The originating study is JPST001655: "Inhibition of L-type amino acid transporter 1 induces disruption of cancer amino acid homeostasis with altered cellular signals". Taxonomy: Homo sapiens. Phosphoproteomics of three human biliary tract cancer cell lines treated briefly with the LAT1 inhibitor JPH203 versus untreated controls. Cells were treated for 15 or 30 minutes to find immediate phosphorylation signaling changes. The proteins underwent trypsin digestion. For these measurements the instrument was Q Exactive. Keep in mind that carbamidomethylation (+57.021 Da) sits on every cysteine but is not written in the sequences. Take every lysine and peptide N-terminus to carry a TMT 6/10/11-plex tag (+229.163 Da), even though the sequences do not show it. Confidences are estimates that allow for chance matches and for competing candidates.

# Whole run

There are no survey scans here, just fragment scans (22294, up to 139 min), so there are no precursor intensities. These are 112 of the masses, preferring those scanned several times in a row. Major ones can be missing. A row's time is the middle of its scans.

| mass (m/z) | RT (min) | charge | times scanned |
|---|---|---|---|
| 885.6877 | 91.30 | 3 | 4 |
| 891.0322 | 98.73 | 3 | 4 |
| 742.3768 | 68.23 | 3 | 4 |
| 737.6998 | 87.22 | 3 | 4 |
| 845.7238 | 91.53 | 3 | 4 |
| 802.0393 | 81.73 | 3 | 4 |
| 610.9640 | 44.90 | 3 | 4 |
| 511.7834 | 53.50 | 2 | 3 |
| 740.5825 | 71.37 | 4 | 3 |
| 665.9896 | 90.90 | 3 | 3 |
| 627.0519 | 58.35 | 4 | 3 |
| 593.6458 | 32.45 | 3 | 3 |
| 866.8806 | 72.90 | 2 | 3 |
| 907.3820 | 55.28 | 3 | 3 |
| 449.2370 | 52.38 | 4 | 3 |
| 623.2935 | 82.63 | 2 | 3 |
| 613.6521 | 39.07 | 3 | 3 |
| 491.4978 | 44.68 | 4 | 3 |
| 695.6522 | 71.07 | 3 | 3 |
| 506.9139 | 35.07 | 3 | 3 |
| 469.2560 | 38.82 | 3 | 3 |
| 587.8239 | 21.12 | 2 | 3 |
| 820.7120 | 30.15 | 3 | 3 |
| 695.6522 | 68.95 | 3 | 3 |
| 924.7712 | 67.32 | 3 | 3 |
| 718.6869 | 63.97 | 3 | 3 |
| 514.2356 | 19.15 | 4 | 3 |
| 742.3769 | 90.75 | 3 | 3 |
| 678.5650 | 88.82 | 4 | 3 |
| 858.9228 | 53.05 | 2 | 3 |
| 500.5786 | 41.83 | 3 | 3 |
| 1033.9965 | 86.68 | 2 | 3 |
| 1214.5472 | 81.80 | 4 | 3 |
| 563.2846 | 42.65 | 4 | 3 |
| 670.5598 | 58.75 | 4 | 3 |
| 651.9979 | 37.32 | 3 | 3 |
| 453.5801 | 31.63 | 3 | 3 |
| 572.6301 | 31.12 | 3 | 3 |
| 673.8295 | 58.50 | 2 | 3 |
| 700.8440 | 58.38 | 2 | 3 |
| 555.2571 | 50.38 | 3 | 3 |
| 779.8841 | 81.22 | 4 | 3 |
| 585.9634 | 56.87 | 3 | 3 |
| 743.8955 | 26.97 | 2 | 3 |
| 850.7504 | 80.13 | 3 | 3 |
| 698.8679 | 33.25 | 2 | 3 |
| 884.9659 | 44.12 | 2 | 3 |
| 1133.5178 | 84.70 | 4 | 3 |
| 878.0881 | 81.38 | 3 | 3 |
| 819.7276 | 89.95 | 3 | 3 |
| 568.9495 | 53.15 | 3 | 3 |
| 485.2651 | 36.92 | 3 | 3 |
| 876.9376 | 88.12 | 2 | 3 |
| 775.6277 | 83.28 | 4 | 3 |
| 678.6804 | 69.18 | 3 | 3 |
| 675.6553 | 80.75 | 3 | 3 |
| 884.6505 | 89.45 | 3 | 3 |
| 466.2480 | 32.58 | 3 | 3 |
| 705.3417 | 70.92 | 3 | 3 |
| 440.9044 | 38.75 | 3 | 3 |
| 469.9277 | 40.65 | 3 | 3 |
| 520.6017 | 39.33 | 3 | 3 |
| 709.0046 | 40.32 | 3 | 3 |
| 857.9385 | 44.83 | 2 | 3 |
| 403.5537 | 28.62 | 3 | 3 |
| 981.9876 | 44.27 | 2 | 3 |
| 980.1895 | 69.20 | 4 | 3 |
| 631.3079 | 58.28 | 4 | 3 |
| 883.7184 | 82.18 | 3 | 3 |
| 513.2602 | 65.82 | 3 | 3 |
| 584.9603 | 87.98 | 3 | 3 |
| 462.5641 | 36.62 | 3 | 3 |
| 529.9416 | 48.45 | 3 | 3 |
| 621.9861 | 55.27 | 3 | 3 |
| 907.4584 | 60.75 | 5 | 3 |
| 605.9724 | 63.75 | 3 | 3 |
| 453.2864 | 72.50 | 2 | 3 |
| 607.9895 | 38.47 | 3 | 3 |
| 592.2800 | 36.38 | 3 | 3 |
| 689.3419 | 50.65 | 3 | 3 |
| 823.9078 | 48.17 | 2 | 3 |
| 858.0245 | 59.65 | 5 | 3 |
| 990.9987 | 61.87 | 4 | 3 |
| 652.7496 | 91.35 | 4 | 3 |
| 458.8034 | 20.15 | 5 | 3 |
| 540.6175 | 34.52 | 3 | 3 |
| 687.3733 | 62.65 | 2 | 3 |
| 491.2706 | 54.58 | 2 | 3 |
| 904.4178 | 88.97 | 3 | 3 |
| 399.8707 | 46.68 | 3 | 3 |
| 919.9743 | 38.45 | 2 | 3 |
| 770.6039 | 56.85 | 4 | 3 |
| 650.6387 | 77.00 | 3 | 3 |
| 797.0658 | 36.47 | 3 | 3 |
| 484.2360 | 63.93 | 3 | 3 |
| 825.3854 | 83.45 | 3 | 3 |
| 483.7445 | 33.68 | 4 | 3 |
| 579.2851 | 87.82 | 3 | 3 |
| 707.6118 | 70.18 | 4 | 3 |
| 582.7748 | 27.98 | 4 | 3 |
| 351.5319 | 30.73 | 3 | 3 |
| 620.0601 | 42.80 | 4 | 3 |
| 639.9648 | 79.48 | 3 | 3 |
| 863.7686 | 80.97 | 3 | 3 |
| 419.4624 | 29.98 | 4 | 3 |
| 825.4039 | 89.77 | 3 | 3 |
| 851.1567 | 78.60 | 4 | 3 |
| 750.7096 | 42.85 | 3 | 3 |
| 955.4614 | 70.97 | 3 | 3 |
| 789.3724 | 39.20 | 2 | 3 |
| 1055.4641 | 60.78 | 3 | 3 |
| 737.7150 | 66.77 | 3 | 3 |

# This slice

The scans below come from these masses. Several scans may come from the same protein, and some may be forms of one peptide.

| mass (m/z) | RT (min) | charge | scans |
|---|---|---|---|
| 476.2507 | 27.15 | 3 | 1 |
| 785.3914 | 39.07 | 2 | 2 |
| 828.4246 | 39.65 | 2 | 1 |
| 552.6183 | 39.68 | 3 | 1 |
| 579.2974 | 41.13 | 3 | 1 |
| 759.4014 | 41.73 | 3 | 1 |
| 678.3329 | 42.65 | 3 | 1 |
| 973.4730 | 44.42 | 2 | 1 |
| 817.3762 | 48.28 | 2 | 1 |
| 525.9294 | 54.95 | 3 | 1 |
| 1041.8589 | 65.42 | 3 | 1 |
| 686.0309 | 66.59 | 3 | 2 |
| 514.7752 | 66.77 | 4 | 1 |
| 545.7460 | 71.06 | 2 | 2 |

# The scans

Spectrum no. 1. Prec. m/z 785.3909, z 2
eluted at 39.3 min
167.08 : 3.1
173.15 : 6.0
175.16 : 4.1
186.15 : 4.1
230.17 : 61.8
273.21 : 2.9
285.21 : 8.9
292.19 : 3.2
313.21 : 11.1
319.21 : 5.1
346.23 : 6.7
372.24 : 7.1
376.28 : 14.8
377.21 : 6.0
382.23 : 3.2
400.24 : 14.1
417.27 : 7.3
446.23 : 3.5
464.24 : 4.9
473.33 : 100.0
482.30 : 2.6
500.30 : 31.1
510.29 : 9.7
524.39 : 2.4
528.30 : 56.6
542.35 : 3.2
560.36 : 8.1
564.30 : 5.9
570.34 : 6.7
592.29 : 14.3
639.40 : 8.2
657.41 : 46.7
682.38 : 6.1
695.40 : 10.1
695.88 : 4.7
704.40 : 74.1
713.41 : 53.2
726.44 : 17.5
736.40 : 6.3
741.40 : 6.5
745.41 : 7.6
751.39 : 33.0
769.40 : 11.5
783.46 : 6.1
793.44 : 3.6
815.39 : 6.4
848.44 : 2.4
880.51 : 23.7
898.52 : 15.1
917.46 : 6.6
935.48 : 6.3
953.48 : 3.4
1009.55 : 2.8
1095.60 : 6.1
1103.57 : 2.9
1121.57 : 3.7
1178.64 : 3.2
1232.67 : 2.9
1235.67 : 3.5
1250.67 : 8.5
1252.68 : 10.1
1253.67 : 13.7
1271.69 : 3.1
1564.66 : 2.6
What it could be:
- M(ox)SQPGS(ph)PSPK	99%
From: Chromodomain-helicase-DNA-binding protein 4 (CHD4, Q14839)
Peaks accounted for:
ion	m/z
cleaved tag	230.17
y1	376.28
b1	377.21
b2-CH4SO	400.24
b2-H2O	446.23
b2	464.24
y2	473.33
b3-CH4SO	528.30
y3-H2O	542.35
y3	560.36
a3	564.30
b3	592.29
y4-H2O	639.40
y4	657.41
b5-CH4SO	682.38
y5-H3PO4	726.44
precursor-H3PO4^2+	736.40
y6-H3PO4	783.46
b6-H3PO4	815.39
y7-H3PO4	880.51
y9-H3PO4	1095.60

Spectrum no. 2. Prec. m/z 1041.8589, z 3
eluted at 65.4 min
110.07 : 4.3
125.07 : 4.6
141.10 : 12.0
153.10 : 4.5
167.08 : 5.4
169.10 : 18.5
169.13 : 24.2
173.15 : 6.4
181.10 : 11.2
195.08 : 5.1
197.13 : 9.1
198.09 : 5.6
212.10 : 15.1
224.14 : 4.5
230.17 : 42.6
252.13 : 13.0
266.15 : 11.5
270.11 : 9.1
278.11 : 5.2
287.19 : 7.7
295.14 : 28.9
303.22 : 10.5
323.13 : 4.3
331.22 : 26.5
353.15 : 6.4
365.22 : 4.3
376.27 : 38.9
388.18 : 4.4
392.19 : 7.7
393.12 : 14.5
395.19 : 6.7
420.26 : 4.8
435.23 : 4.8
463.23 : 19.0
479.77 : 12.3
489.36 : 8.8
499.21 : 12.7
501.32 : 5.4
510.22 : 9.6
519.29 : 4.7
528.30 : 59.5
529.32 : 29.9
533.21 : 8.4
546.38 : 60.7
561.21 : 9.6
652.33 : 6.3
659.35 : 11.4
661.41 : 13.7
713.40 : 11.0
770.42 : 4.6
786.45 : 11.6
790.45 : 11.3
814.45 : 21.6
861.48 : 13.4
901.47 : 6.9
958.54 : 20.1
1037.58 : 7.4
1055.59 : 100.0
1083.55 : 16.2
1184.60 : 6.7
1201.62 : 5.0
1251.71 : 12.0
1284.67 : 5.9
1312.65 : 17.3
What it could be:
- TPTPSTPGDTQPNT(ph)PAPVPPAEDGIK	99%
From: Chromodomain-helicase-DNA-binding protein 4 (CHD4, Q14839)
Peaks accounted for:
ion	m/z
int(PA-CO)	141.10
int(PA)	169.10
int(PV-CO)	169.13
int(PV)	197.13
int(PN)	212.10
cleaved tag	230.17
int(PAP)	266.15
int(PGD)	270.11
a1	303.22
b1	331.22
int(PAPV)	365.22
y1	376.27
int(PNT(ph))	393.12
int(PPAE)	395.19
y7^2+	479.77
y2	489.36
int(PGDTQ)	499.21
a3	501.32
int(PPAED)	510.22
y8-H2O^2+	519.29
y8^2+	528.30
b3	529.32
y3	546.38
int(PNT(ph)PA)	561.21
y4	661.41
b5	713.40
a6	786.45
y5	790.45
b6	814.45
y6	861.48
y7	958.54
y8-H2O	1037.58
y8	1055.59
b9	1083.55
b10	1184.60
y10	1251.71
a11	1284.67
b11	1312.65

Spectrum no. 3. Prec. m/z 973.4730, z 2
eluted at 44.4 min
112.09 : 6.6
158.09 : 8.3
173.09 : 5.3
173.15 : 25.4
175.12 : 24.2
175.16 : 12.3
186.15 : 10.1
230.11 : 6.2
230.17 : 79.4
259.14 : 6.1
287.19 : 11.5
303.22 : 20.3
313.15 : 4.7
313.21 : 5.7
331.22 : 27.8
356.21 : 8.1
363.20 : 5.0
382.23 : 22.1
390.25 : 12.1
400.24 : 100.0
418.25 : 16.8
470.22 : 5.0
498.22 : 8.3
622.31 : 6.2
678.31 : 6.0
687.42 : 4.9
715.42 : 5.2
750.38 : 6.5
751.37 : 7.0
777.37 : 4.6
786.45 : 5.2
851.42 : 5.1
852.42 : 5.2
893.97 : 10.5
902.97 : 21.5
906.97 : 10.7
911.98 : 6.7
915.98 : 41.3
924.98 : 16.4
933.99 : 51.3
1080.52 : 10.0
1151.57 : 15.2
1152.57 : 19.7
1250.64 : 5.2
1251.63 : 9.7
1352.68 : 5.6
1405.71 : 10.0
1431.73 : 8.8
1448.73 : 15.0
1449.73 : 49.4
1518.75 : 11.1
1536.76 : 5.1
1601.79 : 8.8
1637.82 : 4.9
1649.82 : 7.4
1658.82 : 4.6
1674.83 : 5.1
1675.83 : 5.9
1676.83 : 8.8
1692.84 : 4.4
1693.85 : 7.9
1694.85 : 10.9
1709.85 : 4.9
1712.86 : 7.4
What it could be:
- TS(ph)PTVATQTGASATSTR	98%
From: Protein FAM117B (FAM117B, Q6P1L5)
Peaks accounted for:
ion	m/z
immonium R-NH3	112.09
y1-NH3	158.09
y1	175.12
int(TGA)	230.11
cleaved tag	230.17
y2-NH3	259.14
a1	303.22
b1	331.22
y3	363.20
b2-H3PO4	400.24
a2	470.22
b2	498.22
y6	622.31
b4-H2O	678.31
y8	750.38
b5-H2O	777.37
y9	851.42
y9 M+1	852.42
y11	1080.52
y12	1151.57
y12 M+1	1152.57
y13	1250.64
y15	1448.73

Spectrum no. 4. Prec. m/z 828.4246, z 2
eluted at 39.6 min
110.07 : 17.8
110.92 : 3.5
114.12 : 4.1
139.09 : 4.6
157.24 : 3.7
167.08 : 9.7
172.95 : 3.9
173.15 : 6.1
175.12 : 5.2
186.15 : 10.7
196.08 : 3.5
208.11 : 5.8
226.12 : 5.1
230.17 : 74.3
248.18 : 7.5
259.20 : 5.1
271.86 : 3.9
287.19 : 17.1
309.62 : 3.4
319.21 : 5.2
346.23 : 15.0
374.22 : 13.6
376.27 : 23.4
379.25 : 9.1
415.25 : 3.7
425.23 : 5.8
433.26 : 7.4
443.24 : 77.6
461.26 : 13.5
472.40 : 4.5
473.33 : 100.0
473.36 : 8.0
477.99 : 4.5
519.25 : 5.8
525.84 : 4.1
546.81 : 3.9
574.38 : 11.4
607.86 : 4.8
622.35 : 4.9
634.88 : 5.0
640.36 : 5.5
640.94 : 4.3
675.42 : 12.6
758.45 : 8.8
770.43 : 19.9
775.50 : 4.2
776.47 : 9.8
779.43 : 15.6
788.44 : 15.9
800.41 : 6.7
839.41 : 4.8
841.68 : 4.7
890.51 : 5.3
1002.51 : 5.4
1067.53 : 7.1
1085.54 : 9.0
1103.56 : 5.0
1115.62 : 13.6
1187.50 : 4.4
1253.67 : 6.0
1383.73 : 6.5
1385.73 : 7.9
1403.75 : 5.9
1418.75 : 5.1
What it could be:
- GSS(ph)PQNTTTPK	95%
From: Inverted formin-2 (INF2, Q27J81)
Peaks accounted for:
ion	m/z
int(PQ)	226.12
cleaved tag	230.17
a1	259.20
b1	287.19
a2	346.23
b2	374.22
y1	376.27
b3-H3PO4	443.24
y2	473.33
y3	574.38
y4	675.42
y5	776.47
precursor-H3PO4^2+	779.43
y6	890.51
b9-H3PO4	1085.54
y8	1115.62

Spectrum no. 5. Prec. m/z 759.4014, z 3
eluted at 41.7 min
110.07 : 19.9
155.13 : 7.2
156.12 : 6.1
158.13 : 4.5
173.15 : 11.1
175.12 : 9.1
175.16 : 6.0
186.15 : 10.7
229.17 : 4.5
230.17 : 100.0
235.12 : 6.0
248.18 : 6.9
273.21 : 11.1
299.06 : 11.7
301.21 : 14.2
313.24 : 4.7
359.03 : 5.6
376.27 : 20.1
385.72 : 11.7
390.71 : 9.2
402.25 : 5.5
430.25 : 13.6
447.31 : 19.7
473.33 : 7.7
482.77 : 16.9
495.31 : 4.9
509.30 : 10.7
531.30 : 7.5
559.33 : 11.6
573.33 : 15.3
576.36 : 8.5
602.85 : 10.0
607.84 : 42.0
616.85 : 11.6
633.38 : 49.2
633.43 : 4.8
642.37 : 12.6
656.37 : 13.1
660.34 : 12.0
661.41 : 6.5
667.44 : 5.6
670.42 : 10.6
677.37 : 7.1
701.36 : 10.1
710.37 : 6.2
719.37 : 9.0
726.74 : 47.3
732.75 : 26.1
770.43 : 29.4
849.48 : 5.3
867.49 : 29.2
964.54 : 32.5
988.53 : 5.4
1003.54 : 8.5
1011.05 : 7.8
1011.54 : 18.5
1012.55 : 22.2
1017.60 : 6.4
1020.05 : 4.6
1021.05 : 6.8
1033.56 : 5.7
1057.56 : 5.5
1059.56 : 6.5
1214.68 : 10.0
What it could be:
- AETEKQS(ph)PPHGEAK	99%
From: Brefeldin A-inhibited guanine nucleotide-exchange protein 1 (ARFGEF1, Q9Y6D6)
Peaks accounted for:
ion	m/z
immonium H	110.07
cleaved tag	230.17
int(PH)	235.12
a1	273.21
b1	301.21
y1	376.27
y5^2+	385.72
a2	402.25
b2	430.25
y2	447.31
y7^2+	482.77
b5^2+	509.30
b3	531.30
b6^2+	573.33
y3	576.36
b7-H3PO4^2+	607.84
y4	633.38
b8-H3PO4^2+	656.37
b4	660.34
precursor-H3PO4^3+	726.74
y5	770.43
y6-H2O	849.48
y6	867.49
y7	964.54
b5	1017.60
y8-H3PO4	1033.56
b7-H3PO4	1214.68

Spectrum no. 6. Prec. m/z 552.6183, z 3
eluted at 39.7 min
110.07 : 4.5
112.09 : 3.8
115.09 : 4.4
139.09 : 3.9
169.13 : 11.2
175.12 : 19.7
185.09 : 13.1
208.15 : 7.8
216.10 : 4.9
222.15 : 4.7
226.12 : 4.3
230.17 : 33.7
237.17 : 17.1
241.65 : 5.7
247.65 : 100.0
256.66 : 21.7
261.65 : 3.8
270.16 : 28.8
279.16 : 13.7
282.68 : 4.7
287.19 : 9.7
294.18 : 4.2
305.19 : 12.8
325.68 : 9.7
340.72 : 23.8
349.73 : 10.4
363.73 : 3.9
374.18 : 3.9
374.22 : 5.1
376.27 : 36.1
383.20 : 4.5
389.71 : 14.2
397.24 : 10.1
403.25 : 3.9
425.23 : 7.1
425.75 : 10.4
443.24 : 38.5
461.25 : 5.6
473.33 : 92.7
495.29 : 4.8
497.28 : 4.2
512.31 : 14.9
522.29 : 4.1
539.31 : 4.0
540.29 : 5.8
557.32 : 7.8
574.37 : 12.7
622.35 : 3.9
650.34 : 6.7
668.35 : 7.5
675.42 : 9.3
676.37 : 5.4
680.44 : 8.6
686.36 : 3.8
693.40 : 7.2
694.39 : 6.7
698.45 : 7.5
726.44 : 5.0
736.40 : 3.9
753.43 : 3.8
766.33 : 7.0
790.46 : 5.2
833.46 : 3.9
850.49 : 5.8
The same neutral mass as scan 4, in a different charge state and at about the same time. Recurring here: that scan's b1, b2, y1, y2, y3 and y4.
What it could be:
- GSS(ph)PQNTTTPK	65%
- GSSPQNT(ph)TTPK	35%
Too few site-determining ions to place the modification firmly.
From: Inverted formin-2 (INF2, Q27J81)
Peaks accounted for, assuming the first:
ion	m/z
cleaved tag	230.17
y2^2+	237.17
b1	287.19
b2	374.22
y1	376.27
b3-H3PO4	443.24
y2	473.33
b4-H3PO4	540.29
y3	574.37
b5-H3PO4	668.35
y4	675.42
b5	766.33

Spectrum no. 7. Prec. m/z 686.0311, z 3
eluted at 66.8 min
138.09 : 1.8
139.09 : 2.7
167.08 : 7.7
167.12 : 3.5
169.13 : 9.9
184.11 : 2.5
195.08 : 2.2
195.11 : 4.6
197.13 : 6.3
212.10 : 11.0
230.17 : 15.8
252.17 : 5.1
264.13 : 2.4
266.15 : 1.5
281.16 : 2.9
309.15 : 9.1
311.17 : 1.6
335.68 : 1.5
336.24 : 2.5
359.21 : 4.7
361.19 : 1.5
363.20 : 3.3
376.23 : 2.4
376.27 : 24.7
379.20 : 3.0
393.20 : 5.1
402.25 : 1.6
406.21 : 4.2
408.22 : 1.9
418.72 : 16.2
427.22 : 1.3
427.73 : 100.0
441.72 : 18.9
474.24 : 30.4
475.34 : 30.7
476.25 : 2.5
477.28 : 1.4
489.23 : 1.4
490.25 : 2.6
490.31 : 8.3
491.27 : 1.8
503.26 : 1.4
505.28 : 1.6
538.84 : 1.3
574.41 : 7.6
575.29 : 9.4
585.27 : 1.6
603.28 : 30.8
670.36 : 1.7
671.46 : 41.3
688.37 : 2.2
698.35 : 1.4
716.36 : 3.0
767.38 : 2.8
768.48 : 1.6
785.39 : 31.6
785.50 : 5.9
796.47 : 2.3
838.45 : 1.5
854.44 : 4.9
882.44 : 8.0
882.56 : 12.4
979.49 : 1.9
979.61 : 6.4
What it could be:
- EDEIS(ph)PPPPNPVVK	99%
From: cAMP-dependent protein kinase type I-alpha regulatory subunit (PRKAR1A, P10644)
Peaks accounted for:
ion	m/z
int(PP-CO)	167.12
int(PV-CO)	169.13
int(PN-CO)	184.11
int(PP)	195.11
int(PV)	197.13
int(PN)	212.10
cleaved tag	230.17
int(PPN)	309.15
int(NPV)	311.17
y4^2+	336.24
b1	359.21
y1	376.27
int(PPPN)	406.21
int(PNPV)	408.22
b2	474.24
y2	475.34
y7^2+	490.31
int(PPPPN)	503.26
int(PPNPV)	505.28
y8^2+	538.84
y3	574.41
a3	575.29
b3-H2O	585.27
b3	603.28
y4	671.46
a4	688.37
b4-H2O	698.35
b4	716.36
y5-NH3	768.48
b5-H3PO4	785.39
b6-H3PO4	882.44
y6	882.56
b7-H3PO4	979.49
y7	979.61

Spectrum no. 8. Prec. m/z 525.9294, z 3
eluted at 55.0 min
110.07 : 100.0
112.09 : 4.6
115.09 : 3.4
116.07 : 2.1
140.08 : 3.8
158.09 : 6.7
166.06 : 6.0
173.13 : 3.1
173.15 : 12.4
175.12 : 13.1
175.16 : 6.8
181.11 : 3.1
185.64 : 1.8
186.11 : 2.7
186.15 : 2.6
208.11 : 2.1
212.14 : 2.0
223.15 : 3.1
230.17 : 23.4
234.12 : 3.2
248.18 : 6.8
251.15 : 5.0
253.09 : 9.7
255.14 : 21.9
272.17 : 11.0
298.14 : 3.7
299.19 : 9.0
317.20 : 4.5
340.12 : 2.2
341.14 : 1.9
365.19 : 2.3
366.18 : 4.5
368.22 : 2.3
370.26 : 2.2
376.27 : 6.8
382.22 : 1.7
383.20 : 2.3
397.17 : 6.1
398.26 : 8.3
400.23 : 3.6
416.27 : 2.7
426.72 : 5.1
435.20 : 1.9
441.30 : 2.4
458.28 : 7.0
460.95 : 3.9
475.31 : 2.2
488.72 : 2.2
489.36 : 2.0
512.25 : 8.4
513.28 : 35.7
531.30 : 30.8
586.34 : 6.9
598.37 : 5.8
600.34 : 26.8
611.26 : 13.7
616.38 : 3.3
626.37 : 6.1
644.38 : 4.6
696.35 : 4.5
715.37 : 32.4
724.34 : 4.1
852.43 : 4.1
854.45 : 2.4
What it could be:
- S(ph)VDIHDSIQPR	99%
From: Brefeldin A-inhibited guanine nucleotide-exchange protein 1 (ARFGEF1, Q9Y6D6)
Peaks accounted for:
ion	m/z
immonium H	110.07
immonium R-NH3	112.09
y1-NH3	158.09
y1	175.12
int(IH-CO)	223.15
cleaved tag	230.17
int(IH)	251.15
int(HD)	253.09
y2-NH3	255.14
y2	272.17
int(HDS)	340.12
int(DIH)	366.18
b5-H3PO4^2+	382.22
y3-NH3	383.20
b1	397.17
b2-H3PO4	398.26
y3	400.23
y7^2+	426.72
b6^2+	488.72
b3-H3PO4	513.28
y5	600.34
b3	611.26
b4-H3PO4	626.37
a4	696.35
y6	715.37
b4	724.34
y7	852.43

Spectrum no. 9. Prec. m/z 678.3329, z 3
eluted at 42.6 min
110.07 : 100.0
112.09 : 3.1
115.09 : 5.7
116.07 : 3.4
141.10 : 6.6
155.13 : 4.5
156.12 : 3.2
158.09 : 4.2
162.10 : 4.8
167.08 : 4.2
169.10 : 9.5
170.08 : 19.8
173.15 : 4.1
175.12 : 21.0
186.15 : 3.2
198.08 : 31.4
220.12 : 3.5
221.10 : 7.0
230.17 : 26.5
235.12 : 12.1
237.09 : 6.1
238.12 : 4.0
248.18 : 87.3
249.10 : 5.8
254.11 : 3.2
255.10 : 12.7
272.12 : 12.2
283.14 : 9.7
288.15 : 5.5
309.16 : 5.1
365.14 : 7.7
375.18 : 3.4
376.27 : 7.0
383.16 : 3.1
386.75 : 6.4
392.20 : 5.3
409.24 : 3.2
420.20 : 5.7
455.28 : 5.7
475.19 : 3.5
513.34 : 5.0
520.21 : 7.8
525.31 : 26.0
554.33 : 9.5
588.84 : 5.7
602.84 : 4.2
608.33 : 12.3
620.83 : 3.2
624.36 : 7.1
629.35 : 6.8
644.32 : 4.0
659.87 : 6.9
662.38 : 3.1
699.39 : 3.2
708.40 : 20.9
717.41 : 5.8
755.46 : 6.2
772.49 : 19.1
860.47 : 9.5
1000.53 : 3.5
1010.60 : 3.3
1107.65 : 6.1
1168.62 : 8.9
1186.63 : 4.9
What it could be:
- DSSPCVGLPAAS(ph)RGPPR	25%
- DSS(ph)PCVGLPAASRGPPR	15%
- FQGSGAAT(ph)ETAESRRR	10%
- DS(ph)SPCVGLPAASRGPPR	5%
From: Gap junction gamma-2 protein (GJC2, Q5T442), if the peptide is right
Peaks accounted for, assuming the first:
ion	m/z
immonium R-NH3	112.09
y1-NH3	158.09
y1	175.12
cleaved tag	230.17
y6^2+	375.18

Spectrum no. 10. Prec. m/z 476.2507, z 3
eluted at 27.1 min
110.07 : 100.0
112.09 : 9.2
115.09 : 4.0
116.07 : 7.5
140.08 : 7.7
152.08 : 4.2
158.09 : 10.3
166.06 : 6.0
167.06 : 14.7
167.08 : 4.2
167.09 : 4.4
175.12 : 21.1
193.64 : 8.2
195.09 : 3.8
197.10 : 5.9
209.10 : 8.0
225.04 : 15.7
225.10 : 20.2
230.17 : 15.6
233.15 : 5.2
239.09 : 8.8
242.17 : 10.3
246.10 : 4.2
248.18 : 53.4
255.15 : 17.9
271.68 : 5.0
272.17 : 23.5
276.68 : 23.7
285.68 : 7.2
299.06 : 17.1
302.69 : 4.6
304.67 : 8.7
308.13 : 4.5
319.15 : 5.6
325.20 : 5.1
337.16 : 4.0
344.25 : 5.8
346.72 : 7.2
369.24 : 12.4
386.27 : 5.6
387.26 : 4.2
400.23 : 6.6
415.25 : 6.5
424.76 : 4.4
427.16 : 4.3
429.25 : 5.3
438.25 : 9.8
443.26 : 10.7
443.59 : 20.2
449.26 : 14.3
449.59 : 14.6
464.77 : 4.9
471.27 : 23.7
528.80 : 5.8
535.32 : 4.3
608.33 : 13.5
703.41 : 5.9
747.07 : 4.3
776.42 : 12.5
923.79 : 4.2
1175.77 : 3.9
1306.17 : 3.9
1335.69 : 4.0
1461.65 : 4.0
What it could be: not identified

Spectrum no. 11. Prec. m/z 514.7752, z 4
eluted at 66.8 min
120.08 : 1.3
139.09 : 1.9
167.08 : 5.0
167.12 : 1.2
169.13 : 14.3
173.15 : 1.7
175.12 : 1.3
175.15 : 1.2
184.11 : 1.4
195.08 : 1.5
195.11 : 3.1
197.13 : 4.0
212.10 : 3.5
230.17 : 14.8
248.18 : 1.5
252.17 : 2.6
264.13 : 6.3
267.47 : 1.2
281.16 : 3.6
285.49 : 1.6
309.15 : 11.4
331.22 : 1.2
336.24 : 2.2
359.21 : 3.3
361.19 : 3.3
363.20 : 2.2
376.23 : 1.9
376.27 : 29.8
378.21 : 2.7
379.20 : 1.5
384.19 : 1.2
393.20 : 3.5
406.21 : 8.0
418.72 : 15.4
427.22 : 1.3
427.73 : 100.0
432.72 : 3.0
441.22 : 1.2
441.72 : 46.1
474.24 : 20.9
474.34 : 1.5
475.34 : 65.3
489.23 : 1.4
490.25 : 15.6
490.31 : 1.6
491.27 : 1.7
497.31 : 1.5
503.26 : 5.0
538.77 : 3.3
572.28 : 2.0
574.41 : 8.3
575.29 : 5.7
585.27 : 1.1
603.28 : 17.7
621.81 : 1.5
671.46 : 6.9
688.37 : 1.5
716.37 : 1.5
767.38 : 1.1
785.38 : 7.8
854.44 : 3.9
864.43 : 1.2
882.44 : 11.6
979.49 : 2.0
The same neutral mass as scan 7, in a different charge state and at about the same time. Shared peaks include scan 7's b3, b4, y1, y2, y3, y4, y4^2+ and y7^2+.
What it could be:
- EDEIS(ph)PPPPNPVVK	99%
From: cAMP-dependent protein kinase type I-alpha regulatory subunit (PRKAR1A, P10644)
Peaks accounted for:
ion	m/z
cleaved tag	230.17
int(PPN)	309.15
a1	331.22
y4^2+	336.24
b1	359.21
y1	376.27
int(PPPN)	406.21
b2	474.24
y2	475.34
y7^2+	490.31
int(PPPPN)	503.26
y3	574.41
a3	575.29
b3-H2O	585.27
b3	603.28
y4	671.46
a4	688.37
b4	716.37
b5-H3PO4	785.38
b6-H3PO4	882.44
b7-H3PO4	979.49

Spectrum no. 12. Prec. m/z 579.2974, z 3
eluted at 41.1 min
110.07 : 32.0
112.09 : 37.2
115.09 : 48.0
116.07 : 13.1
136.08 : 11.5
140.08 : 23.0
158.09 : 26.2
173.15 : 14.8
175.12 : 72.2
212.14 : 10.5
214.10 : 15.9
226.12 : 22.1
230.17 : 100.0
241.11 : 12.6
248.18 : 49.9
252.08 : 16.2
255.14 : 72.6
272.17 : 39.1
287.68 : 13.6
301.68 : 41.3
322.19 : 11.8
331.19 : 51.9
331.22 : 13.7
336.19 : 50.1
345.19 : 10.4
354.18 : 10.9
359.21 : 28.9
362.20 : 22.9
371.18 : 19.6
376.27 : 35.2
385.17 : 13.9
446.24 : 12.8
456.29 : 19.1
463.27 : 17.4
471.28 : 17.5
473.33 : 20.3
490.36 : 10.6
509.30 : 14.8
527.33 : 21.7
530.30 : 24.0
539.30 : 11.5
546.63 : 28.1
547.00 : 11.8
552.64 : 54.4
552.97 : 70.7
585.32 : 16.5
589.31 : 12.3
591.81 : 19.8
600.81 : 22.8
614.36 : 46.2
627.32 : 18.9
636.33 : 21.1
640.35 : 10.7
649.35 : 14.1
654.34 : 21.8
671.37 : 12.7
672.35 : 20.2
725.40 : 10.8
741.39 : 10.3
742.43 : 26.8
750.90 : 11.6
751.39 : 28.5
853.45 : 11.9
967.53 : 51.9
What it could be:
- ESRS(ph)PQQSAALPR	99%
From: Condensin-2 complex subunit H2 (NCAPH2, Q6IBW4)
Peaks accounted for:
ion	m/z
immonium R-NH3	112.09
y1-NH3	158.09
y1	175.12
cleaved tag	230.17
y2-NH3	255.14
y2	272.17
b3^2+	301.68
a1	331.22
b4-H3PO4^2+	336.19
int(PQQ)	354.18
b1	359.21
b4^2+	385.17
b2	446.24
y4	456.29
y5	527.33
precursor-H3PO4^3+	546.63
b3-NH3	585.32
b9-H3PO4^2+	591.81
y6	614.36
b10-H3PO4^2+	627.32
y12-H3PO4^2+	640.35
b4-H3PO4	671.37
y7-NH3	725.40
y8-NH3	853.45
y9	967.53

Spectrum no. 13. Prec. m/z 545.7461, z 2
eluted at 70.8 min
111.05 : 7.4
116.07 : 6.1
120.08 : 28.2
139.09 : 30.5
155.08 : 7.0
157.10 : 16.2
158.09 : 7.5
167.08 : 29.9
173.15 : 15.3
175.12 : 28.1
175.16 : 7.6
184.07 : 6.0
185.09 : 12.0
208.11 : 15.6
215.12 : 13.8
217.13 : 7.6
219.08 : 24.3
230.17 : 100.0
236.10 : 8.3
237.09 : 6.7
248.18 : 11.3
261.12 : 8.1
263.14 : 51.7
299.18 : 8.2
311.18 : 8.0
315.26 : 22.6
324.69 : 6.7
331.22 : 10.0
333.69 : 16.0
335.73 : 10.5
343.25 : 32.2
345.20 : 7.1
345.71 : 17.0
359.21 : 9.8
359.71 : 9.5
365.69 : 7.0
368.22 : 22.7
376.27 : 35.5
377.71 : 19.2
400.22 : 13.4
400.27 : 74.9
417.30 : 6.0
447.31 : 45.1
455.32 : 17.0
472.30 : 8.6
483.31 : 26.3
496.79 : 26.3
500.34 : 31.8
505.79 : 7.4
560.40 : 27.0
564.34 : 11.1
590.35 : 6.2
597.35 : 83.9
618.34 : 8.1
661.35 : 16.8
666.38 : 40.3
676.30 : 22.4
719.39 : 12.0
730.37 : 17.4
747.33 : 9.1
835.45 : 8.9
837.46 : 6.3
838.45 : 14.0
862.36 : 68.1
What it could be:
- LGM(ox)NS(ph)PF	99%
From: Transmembrane protein 94 (TMEM94, Q12767)
Peaks accounted for:
ion	m/z
immonium F	120.08
cleaved tag	230.17
y2	263.14
a1	315.26
b1	343.25
b2	400.27
b3-CH4SO	483.31
b4-CH4SO	597.35
b4	661.35
b5-H3PO4	730.37

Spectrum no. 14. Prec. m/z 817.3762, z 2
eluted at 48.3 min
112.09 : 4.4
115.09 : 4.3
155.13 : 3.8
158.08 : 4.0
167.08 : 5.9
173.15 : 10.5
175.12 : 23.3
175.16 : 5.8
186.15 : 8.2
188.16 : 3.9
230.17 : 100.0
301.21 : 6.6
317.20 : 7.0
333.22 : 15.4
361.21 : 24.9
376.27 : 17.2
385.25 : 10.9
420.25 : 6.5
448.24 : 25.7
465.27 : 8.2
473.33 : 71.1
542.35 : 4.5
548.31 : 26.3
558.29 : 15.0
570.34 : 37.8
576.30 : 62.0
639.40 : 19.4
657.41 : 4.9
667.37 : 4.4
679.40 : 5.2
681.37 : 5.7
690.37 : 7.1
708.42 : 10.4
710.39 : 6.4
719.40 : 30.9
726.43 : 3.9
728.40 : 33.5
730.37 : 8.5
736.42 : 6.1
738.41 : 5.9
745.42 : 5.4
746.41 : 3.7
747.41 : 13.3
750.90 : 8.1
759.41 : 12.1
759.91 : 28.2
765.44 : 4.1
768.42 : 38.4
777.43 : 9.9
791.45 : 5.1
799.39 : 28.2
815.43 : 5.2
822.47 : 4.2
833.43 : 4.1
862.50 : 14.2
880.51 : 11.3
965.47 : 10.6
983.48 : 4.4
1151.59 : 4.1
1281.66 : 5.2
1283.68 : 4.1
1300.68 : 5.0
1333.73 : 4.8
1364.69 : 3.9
What it could be:
- MSQPGS(ph)PS(ph)PK	99%
From: Chromodomain-helicase-DNA-binding protein 4 (CHD4, Q14839)
Peaks accounted for:
ion	m/z
cleaved tag	230.17
a1	333.22
b1	361.21
y1	376.27
a2	420.25
b2	448.24
y2	473.33
y3-H3PO4	542.35
a3	548.31
b3-H2O	558.29
b3	576.30
y4-H3PO4	639.40
b5	730.37
b6-H3PO4	799.39

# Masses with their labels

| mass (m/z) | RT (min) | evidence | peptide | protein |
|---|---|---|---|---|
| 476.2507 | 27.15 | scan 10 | not assigned | - |
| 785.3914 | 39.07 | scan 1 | M(ox)SQPGS(ph)PSPK | CHD4 |
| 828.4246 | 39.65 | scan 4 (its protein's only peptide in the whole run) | GSS(ph)PQNTTTPK | INF2 (rests on one peptide) |
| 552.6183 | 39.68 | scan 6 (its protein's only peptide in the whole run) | GSS(ph)PQNTTTPK (site uncertain) | INF2 (rests on one peptide) |
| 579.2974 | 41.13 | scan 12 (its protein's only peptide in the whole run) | ESRS(ph)PQQSAALPR | NCAPH2 (rests on one peptide) |
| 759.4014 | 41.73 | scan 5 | AETEKQS(ph)PPHGEAK | ARFGEF1 |
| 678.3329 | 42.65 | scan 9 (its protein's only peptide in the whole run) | DSSPCVGLPAAS(ph)RGPPR (only a guess) | GJC2, if the peptide is right (rests on one peptide) |
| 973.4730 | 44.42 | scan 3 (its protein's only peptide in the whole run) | TS(ph)PTVATQTGASATSTR | FAM117B (rests on one peptide) |
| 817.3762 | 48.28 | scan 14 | MSQPGS(ph)PS(ph)PK | CHD4 |
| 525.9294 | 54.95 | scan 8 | S(ph)VDIHDSIQPR | ARFGEF1 |
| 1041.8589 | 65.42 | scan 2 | TPTPSTPGDTQPNT(ph)PAPVPPAEDGIK | CHD4 |
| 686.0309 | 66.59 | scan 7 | EDEIS(ph)PPPPNPVVK | PRKAR1A |
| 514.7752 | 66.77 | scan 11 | EDEIS(ph)PPPPNPVVK | PRKAR1A |
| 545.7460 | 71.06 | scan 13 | LGM(ox)NS(ph)PF | TMEM94 |

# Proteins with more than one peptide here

- Scans 1, 2 and 14: 2 peptides of Chromodomain-helicase-DNA-binding protein 4 (CHD4, Q14839). These scans cover residues 1530-1565 of its 1912 residues.
- Scans 5 and 8: 2 peptides of Brefeldin A-inhibited guanine nucleotide-exchange protein 1 (ARFGEF1, Q9Y6D6). These scans cover residues 46-59 and 1569-1579 of its 1849 residues.